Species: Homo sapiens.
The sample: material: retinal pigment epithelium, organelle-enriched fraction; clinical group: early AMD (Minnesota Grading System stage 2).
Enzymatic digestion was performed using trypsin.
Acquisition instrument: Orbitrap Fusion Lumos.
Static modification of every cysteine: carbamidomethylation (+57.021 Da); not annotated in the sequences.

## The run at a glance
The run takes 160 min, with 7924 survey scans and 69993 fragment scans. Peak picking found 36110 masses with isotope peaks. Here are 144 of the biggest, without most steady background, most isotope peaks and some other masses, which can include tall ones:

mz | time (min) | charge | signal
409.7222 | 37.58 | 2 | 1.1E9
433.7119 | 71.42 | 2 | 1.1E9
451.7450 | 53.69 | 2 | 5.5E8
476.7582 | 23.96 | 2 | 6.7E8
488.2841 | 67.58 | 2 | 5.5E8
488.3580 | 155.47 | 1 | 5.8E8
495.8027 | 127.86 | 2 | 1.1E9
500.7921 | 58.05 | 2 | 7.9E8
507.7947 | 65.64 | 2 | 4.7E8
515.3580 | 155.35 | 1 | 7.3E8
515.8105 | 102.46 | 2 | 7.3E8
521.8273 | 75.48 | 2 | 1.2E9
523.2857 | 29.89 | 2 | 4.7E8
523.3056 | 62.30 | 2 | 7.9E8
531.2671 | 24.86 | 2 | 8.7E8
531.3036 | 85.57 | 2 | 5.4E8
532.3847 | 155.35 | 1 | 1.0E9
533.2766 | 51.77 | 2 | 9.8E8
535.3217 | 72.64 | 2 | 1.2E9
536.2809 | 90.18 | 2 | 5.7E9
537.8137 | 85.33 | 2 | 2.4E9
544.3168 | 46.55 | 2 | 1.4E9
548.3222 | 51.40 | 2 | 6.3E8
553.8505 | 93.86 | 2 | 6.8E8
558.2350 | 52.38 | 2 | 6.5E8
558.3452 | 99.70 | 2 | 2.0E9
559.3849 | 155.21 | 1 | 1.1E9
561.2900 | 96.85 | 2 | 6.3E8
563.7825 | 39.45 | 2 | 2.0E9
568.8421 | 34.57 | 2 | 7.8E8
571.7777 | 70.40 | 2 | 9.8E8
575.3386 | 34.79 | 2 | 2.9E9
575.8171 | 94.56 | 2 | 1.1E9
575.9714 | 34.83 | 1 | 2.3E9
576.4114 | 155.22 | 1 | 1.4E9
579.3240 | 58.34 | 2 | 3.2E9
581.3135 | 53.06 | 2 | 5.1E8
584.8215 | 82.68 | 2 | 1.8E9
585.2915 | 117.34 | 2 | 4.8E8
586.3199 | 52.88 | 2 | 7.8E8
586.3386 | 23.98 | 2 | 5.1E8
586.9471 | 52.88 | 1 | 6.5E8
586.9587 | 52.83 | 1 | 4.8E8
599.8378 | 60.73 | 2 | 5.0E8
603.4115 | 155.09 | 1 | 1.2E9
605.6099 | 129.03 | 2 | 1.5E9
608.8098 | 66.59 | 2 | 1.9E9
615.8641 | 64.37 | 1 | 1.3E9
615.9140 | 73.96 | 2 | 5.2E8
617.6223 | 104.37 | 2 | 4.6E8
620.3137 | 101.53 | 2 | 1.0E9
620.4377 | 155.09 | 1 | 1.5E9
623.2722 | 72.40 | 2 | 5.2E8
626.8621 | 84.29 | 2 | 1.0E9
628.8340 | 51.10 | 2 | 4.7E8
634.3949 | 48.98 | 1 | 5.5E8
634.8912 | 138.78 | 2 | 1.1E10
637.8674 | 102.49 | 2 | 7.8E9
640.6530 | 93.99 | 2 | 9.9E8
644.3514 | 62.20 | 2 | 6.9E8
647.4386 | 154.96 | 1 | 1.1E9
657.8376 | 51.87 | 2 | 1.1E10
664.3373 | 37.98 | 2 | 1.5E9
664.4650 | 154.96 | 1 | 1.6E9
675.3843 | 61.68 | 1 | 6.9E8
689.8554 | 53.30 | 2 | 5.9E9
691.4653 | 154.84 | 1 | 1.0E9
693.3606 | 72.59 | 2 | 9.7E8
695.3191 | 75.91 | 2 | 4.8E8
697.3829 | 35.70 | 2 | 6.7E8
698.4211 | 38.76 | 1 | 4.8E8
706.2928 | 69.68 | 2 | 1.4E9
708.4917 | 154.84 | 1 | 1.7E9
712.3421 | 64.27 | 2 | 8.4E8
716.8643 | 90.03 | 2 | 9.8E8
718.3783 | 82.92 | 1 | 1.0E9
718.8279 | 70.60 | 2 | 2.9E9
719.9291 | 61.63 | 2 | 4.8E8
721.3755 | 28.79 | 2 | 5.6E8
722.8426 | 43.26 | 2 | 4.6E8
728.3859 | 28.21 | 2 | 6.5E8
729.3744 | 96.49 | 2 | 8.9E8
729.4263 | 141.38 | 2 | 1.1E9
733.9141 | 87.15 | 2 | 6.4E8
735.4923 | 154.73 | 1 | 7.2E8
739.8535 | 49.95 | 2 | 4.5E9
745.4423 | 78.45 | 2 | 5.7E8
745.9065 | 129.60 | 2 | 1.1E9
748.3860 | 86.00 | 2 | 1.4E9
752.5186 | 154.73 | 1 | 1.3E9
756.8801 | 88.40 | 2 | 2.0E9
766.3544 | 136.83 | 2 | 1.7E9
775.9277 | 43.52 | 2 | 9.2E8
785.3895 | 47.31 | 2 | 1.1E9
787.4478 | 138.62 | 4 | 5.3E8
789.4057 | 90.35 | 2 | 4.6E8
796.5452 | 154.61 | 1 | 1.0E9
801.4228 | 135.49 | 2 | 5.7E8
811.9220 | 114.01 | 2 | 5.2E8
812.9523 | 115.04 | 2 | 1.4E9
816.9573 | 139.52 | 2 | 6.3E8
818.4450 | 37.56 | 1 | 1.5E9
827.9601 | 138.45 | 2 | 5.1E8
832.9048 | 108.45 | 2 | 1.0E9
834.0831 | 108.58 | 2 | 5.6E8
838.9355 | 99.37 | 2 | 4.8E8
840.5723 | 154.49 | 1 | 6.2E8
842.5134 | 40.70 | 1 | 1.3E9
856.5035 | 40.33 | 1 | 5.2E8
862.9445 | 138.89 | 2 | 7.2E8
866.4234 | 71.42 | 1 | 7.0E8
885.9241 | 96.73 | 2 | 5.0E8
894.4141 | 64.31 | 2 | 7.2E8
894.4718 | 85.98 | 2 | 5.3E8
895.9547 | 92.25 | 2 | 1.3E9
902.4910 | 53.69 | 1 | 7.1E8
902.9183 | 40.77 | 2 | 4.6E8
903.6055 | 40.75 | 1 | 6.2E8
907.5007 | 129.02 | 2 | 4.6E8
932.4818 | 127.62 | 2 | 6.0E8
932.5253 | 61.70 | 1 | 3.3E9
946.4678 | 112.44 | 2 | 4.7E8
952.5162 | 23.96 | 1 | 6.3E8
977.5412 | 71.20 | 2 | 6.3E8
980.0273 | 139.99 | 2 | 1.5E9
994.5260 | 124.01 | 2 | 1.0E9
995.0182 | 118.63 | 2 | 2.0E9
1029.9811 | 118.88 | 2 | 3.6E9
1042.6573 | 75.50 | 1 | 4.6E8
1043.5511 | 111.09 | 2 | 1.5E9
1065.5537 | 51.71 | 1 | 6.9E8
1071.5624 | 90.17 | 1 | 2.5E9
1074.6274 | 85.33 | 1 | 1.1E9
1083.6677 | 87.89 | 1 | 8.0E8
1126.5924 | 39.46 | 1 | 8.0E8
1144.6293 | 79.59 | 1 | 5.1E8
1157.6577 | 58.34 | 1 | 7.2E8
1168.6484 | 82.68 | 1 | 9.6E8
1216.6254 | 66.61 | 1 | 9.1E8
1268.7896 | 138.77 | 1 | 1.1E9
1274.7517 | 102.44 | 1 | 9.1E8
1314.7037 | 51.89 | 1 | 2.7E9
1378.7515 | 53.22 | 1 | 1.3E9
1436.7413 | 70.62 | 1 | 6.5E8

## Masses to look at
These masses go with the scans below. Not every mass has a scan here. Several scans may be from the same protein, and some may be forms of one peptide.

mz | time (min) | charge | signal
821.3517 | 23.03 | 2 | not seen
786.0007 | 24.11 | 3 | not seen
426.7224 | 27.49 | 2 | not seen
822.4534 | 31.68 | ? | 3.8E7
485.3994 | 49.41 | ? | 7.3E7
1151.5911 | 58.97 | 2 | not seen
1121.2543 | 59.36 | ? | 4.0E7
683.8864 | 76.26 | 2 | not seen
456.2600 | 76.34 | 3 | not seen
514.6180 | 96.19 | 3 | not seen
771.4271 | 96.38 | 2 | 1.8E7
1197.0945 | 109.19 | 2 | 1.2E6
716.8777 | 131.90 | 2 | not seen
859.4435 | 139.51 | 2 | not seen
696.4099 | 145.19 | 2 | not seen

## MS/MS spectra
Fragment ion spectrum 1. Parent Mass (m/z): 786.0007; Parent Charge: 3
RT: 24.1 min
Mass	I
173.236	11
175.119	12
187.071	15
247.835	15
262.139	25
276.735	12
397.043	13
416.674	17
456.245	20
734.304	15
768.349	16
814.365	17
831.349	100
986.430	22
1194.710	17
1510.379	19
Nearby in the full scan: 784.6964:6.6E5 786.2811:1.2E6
Labelled peaks: 175.119 y(1) +R | 734.304 y(6) | 831.349 y(7) +P | 187.071 b(2) +AD | 814.365 b(8) | 986.430 b(10) +GD
Candidate: ADAGEDRVGDGPQQEPGEDEER [strong]
Source protein: Chloride intracellular channel protein 6 (CLIC6, Q96NY7)

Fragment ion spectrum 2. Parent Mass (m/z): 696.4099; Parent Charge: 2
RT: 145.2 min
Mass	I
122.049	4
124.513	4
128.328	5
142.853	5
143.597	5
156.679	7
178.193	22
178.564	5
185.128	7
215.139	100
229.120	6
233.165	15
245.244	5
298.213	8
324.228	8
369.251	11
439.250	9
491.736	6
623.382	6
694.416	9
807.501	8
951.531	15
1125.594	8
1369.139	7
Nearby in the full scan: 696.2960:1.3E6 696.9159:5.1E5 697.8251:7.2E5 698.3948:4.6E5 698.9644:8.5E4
Labelled peaks: 215.139 y(2) +PV | 185.128 b(2) +LA | 298.213 b(3) +L | 369.251 b(4) +A | 694.416 b(7) +IDP | 807.501 b(8) +L | 229.120 int. ID | 324.228 int. PLL
Candidate: LALAIDPLLDAAPV [strong]
Source protein: Pyridine nucleotide-disulfide oxidoreductase domain-containing protein 2 (PYROXD2, Q8N2H3)

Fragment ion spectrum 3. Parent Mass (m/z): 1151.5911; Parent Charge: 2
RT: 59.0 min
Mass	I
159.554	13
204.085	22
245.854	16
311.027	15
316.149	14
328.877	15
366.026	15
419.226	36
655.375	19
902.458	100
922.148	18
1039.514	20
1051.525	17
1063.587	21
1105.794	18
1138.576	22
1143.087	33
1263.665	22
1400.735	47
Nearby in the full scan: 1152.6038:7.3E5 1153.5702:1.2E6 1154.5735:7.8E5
Labelled peaks: 419.226 y(4) | 902.458 y(9) | 1039.514 y(10) +H | 1138.576 y(11) +V | 1051.525 y(21)^2 | 316.149 b(3) +TVD | 1263.665 b(13) | 1400.735 b(14) +H | 1143.087 precursor-NH3^2
Candidate: TVDLGLTGNHGVVHPSLADSANK [strong]
Source protein: Complex I assembly factor ACAD9, mitochondrial (ACAD9, Q9H845)

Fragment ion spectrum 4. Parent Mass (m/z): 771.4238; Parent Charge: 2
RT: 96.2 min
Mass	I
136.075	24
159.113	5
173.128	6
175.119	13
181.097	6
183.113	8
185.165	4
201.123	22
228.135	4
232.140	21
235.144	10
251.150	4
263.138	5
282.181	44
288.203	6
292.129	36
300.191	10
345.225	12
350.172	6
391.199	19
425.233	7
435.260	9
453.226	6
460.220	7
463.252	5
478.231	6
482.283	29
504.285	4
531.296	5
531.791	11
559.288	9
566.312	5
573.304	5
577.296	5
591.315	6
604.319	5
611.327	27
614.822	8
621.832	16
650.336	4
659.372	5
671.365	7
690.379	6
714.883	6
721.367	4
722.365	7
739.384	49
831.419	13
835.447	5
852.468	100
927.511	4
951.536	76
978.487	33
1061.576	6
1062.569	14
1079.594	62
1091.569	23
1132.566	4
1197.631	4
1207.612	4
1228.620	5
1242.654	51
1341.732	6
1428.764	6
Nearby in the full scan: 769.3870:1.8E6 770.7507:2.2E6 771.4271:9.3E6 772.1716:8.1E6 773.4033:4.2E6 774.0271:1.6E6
Labelled peaks: 175.119 y(1) +R | 232.140 y(2) +G | 345.225 y(3) +L | 482.283 y(4) +H | 611.327 y(5) +E | 739.384 y(6) +Q | 852.468 y(7) +L | 951.536 y(8) +V | 1079.594 y(9) +Q | 1242.654 y(10) +Y | 621.832 y(10)^2 | 1341.732 y(11) +V | 671.365 y(11)^2 | 1428.764 y(12) +S | 714.883 y(12)^2 | 201.123 b(2) +IS | 300.191 b(3) +V | 463.252 b(4) +Y | 591.315 b(5) +Q | 690.379 b(6) +V | 1197.631 b(10) | 721.367 y(6)-H2O | 835.447 y(7)-NH3 | 1061.576 y(9)-H2O | 1062.569 y(9)-NH3 | 531.296 y(9)-H2O^2 | 531.791 y(9)-NH3^2 | 183.113 b(2)-H2O | 282.181 b(3)-H2O | 573.304 b(5)-H2O | 173.128 a(2) | 435.260 a(4) | 228.135 int. QV | 235.144 int. VY-CO | 251.150 int. HL | 263.138 int. VY | 292.129 int. YQ | 350.172 int. SVY | 391.199 int. VYQ | 478.231 int. SVYQ | 504.285 int. YQVL | 136.075 imm(Y)
Candidate: ISVYQVLQEHLGR [very strong]
Source protein: Bone morphogenetic protein 7 (BMP7, P18075)

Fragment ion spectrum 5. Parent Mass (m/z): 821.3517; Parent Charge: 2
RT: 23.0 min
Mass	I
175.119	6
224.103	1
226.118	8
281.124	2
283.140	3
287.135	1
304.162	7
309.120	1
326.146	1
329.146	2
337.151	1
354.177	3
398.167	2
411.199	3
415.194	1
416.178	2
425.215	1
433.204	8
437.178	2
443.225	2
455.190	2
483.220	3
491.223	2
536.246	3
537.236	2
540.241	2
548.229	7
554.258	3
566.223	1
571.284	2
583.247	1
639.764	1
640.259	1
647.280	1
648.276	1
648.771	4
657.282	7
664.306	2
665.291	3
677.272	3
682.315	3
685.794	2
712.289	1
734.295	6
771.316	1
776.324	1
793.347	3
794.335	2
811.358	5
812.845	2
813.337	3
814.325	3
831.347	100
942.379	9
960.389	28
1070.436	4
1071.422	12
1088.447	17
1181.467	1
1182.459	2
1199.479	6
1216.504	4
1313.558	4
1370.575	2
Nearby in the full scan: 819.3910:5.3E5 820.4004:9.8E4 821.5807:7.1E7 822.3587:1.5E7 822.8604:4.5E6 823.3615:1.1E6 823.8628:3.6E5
Compared with scan 1, the neutral mass is about 714.29 Da lighter. Shared peaks include that scan's y(1), y(6) and y(7).
Labelled peaks: 175.119 y(1) +R | 304.162 y(2) +E | 433.204 y(3) +E | 548.229 y(4) +D | 677.272 y(5) +E | 734.295 y(6) +G | 831.347 y(7) +P | 416.178 y(7)^2 | 960.389 y(8) +E | 1088.447 y(9) +Q | 1216.504 y(10) +Q | 1313.558 y(11) +P | 657.282 y(11)^2 | 1370.575 y(12) +G | 685.794 y(12)^2 | 329.146 b(4) | 554.258 b(6) +PQ | 682.315 b(7) +Q | 811.358 b(8) +E | 287.135 y(2)-NH3 | 415.194 y(3)-H2O | 813.337 y(7)-H2O | 814.325 y(7)-NH3 | 942.379 y(8)-H2O | 1070.436 y(9)-H2O | 1071.422 y(9)-NH3 | 1199.479 y(10)-NH3 | 648.276 y(11)-H2O^2 | 648.771 y(11)-NH3^2 | 536.246 b(6)-H2O | 664.306 b(7)-H2O | 665.291 b(7)-NH3 | 793.347 b(8)-H2O | 794.335 b(8)-NH3 | 812.845 precursor-NH3^2 | 226.118 int. PQ | 283.140 int. GPQ | 354.177 int. PQQ | 398.167 int. DGPQ | 411.199 int. GPQQ | 483.220 int. PQQE
Candidate: VGDGPQQEPGEDEER [very strong]
Source protein: Chloride intracellular channel protein 6 (CLIC6, Q96NY7)

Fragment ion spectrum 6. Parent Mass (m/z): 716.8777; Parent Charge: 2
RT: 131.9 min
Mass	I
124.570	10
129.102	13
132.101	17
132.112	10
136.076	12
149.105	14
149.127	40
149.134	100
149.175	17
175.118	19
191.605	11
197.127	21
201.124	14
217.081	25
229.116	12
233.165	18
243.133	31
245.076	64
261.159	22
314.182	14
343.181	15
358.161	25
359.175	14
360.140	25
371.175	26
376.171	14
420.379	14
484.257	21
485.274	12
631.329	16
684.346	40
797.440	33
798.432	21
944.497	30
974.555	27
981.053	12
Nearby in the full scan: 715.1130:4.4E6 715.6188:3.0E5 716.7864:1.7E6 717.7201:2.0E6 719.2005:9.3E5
Labelled peaks: 132.101 y(1) +I | 376.171 y(3) +DE | 314.182 b(3) +KNA | 684.346 b(6) +PCI | 797.440 b(7) +L | 944.497 b(8) +F | 243.133 y(2)-H2O | 358.161 y(3)-H2O | 371.175 int. PCI | 484.257 int. PCIL | 631.329 int. PCILF
Candidate: KNAPCILFIDEI [very strong]
Source protein: Mitochondrial inner membrane m-AAA protease component AFG3L2 (AFG3L2, Q9Y4W6)

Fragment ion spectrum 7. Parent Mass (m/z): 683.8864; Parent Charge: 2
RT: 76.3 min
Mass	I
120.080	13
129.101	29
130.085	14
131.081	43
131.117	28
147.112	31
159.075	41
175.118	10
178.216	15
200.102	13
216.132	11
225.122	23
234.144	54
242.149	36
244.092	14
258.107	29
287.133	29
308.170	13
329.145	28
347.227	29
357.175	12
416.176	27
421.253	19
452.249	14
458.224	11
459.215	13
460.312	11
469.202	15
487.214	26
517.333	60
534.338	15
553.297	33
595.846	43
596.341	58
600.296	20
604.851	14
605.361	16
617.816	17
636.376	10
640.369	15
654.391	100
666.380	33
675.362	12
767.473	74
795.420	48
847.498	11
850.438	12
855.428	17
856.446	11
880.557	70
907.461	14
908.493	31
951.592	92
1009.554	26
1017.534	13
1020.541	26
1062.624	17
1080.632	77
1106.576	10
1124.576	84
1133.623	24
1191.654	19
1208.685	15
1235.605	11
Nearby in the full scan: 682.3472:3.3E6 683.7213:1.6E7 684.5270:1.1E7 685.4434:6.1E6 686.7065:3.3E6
Labelled peaks: 147.112 y(1) +K | 234.144 y(2) +S | 347.227 y(3) +L | 460.312 y(4) +L | 517.333 y(5) +G | 654.391 y(6) +H | 767.473 y(7) +L | 880.557 y(8) +L | 951.592 y(9) +A | 1080.632 y(10) +E | 1208.685 y(11) +Q | 604.851 y(11)^2 | 640.369 y(12)^2 +A | 159.075 b(2) +SA | 287.133 b(3) +Q | 416.176 b(4) +E | 487.214 b(5) +A | 600.296 b(6) +L | 850.438 b(8) +LH | 907.461 b(9) +G | 1020.541 b(10) +L | 1133.623 b(11) +L | 129.101 y(1)-H2O | 130.085 y(1)-NH3 | 216.132 y(2)-H2O | 636.376 y(6)-H2O | 1062.624 y(10)-H2O | 595.846 y(11)-H2O^2 | 596.341 y(11)-NH3^2 | 469.202 b(5)-H2O | 131.081 a(2) | 459.215 a(5) | 200.102 int. AQ | 258.107 int. QE | 308.170 int. LHG | 329.145 int. AQE | 421.253 int. LLHG
Candidate: SAQEALLHGLLSK [very strong]
Source protein: Enoyl-CoA hydratase domain-containing protein 3, mitochondrial (ECHDC3, Q96DC8)

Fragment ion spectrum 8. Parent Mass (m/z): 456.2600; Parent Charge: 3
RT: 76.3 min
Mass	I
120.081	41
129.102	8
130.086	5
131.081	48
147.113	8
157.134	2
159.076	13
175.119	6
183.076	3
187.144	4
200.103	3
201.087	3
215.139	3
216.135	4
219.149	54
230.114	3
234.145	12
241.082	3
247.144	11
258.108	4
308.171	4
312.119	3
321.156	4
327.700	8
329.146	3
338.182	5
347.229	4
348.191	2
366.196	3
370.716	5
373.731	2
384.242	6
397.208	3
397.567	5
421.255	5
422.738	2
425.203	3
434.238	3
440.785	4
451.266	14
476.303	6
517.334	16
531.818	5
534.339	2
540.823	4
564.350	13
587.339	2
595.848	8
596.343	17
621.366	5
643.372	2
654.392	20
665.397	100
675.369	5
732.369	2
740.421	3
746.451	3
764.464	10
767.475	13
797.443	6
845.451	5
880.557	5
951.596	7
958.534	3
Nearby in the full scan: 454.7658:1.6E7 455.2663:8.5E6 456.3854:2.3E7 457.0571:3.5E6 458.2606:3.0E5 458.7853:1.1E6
The same neutral mass as scan 7, in a different charge state and at about the same time. Recurring here: scan 7's y(1), y(2), y(3), y(5), y(6), y(7), y(8) and y(9).
Labelled peaks: 147.113 y(1) +K | 234.145 y(2) +S | 347.229 y(3) +L | 517.334 y(5) +GL | 654.392 y(6) +H | 327.700 y(6)^2 | 767.475 y(7) +L | 384.242 y(7)^2 | 880.557 y(8) +L | 440.785 y(8)^2 | 951.596 y(9) +A | 476.303 y(9)^2 | 540.823 y(10)^2 +E | 159.076 b(2) +SA | 129.102 y(1)-H2O | 130.086 y(1)-NH3 | 216.135 y(2)-H2O | 531.818 y(10)-H2O^2 | 595.848 y(11)-H2O^2 | 596.343 y(11)-NH3^2 | 131.081 a(2) | 308.171 int. LHG | 329.146 int. AQE | 421.255 int. LLHG
Candidate: SAQEALLHGLLSK [very strong]
Source protein: Enoyl-CoA hydratase domain-containing protein 3, mitochondrial (ECHDC3, Q96DC8)

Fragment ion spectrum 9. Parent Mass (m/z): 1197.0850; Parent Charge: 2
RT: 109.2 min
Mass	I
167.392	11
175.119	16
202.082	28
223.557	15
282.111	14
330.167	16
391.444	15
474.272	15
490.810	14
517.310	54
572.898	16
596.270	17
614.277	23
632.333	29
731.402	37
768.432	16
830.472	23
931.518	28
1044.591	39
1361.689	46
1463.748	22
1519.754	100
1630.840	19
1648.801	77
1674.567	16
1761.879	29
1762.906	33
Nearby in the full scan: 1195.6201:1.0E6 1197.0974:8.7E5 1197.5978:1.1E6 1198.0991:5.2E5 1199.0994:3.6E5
Labelled peaks: 175.119 y(1) +R | 517.310 y(5) | 632.333 y(6) +D | 731.402 y(7) +V | 830.472 y(8) +V | 931.518 y(9) +T | 1044.591 y(10) +L | 1361.689 y(13) +SDD | 1519.754 y(15) +GT | 1648.801 y(16) +E | 1761.879 y(17) +I | 202.082 b(2) +SN | 614.277 b(6)-H2O | 330.167 int. IDT
Candidate: SNIDTTIEGTSDDLTVVDAASLR [very strong]
Source protein: Mitochondrial fission factor (MFF, Q9GZY8)

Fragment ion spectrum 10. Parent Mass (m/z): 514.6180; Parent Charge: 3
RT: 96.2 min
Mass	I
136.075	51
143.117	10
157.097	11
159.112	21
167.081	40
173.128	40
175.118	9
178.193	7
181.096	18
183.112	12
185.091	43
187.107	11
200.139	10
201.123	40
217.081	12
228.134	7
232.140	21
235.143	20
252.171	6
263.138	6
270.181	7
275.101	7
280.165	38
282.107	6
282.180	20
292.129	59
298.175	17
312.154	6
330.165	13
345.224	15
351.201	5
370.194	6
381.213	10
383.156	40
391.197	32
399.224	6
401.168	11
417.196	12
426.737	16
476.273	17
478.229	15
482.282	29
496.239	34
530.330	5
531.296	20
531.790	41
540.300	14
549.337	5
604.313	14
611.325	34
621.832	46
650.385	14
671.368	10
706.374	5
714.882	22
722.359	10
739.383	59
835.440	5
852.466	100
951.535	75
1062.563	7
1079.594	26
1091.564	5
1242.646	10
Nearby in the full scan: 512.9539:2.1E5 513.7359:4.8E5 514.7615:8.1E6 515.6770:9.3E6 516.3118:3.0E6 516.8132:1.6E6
Same neutral mass as scan 4, at another charge and at about the same time. The peaks in common include that scan's y(6), y(7), y(8), y(9), y(10), y(10)^2, y(11)^2 and y(12)^2.
Labelled peaks: 175.118 y(1) +R | 232.140 y(2) +G | 345.224 y(3) +L | 482.282 y(4) +H | 611.325 y(5) +E | 739.383 y(6) +Q | 370.194 y(6)^2 | 852.466 y(7) +L | 426.737 y(7)^2 | 951.535 y(8) +V | 476.273 y(8)^2 | 1079.594 y(9) +Q | 540.300 y(9)^2 | 1242.646 y(10) +Y | 621.832 y(10)^2 | 671.368 y(11)^2 +V | 714.882 y(12)^2 +S | 201.123 b(2) +IS | 722.359 y(6)-NH3 | 835.440 y(7)-NH3 | 1062.563 y(9)-NH3 | 531.296 y(9)-H2O^2 | 531.790 y(9)-NH3^2 | 706.374 y(12)-NH3^2 | 183.112 b(2)-H2O | 282.180 b(3)-H2O | 173.128 a(2) | 159.112 int. SV-CO | 187.107 int. SV | 200.139 int. QV-CO | 228.134 int. QV | 235.143 int. VY-CO | 263.138 int. VY | 292.129 int. YQ | 391.197 int. VYQ | 478.229 int. SVYQ | 136.075 imm(Y)
Candidate: ISVYQVLQEHLGR [very strong]
Source protein: Bone morphogenetic protein 7 (BMP7, P18075)

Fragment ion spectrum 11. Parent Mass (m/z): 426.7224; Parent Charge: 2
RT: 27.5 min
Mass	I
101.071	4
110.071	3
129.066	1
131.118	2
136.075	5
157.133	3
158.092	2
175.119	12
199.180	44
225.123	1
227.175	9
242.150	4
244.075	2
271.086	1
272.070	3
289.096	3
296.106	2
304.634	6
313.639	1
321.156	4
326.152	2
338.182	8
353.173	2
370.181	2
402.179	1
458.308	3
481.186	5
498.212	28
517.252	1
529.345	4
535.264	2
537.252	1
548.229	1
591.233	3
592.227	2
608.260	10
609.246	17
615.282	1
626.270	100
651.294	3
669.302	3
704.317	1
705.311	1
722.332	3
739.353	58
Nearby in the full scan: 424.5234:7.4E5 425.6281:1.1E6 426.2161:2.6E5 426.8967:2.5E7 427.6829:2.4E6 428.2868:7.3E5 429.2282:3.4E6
Labelled peaks: 175.119 y(1) +R | 498.212 y(3) +YC | 626.270 y(5) +AG | 313.639 y(5)^2 | 739.353 y(6) +I | 370.181 y(6)^2 | 227.175 b(2) +LI | 158.092 y(1)-NH3 | 481.186 y(3)-NH3 | 609.246 y(5)-NH3 | 722.332 y(6)-NH3 | 199.180 a(2) | 101.071 int. AG-CO | 129.066 int. AG | 242.150 int. IAG | 136.075 imm(Y)
Candidate: LIAGYCR [moderate]; else LIAGCYR [very weak]
The order of two neighbouring residues is in doubt.
Source protein: FERM and PDZ domain-containing protein 3 (FRMPD3, Q5JV73), if the peptide is right

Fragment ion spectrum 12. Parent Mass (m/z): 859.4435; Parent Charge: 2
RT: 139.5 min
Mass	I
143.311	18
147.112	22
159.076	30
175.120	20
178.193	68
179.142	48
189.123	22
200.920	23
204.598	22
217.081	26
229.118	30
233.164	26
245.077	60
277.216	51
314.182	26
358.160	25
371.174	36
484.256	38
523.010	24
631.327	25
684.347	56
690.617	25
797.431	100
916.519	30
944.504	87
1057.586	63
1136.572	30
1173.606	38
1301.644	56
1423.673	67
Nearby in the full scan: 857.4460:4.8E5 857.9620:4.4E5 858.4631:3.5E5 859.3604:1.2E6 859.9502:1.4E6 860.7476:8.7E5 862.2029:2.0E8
Compared with scan 6, the neutral mass is about 285.13 Da heavier. The peaks in common include scan 6's b(3), b(6), b(7) and b(8).
Labelled peaks: 189.123 y(2) +AV | 314.182 b(3) +KNA | 684.347 b(6) +PCI | 797.431 b(7) +L | 944.504 b(8) +F | 1057.586 b(9) +I | 1301.644 b(11) +DE | 358.160 int. IDE | 371.174 int. PCI | 484.256 int. PCIL | 631.327 int. PCILF
Candidate: KNAPCILFIDEIDAV [very strong]
Source protein: Mitochondrial inner membrane m-AAA protease component AFG3L2 (AFG3L2, Q9Y4W6)

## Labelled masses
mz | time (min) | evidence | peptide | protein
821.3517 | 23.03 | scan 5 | VGDGPQQEPGEDEER | CLIC6
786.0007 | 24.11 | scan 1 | ADAGEDRVGDGPQQEPGEDEER | CLIC6
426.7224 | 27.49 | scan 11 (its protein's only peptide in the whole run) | LIAGYCR (uncertain) | FRMPD3, if the peptide is right (rests on one peptide)
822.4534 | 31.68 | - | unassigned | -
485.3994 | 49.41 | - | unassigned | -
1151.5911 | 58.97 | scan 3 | TVDLGLTGNHGVVHPSLADSANK | ACAD9
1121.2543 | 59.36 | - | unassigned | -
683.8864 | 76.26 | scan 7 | SAQEALLHGLLSK | ECHDC3
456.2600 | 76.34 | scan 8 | SAQEALLHGLLSK | ECHDC3
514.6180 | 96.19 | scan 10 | ISVYQVLQEHLGR | BMP7
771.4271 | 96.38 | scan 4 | ISVYQVLQEHLGR | BMP7
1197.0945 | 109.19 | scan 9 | SNIDTTIEGTSDDLTVVDAASLR | MFF
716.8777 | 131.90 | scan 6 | KNAPCILFIDEI | AFG3L2
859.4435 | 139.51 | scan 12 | KNAPCILFIDEIDAV | AFG3L2
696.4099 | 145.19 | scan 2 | LALAIDPLLDAAPV | PYROXD2

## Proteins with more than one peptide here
- Scans 1 and 5: 2 peptides of Chloride intracellular channel protein 6 (CLIC6, Q96NY7). These scans cover residues 352-373 of its 704 residues.
- Scans 6 and 12: 2 peptides of Mitochondrial inner membrane m-AAA protease component AFG3L2 (AFG3L2, Q9Y4W6). These scans cover residues 398-412 of its 797 residues.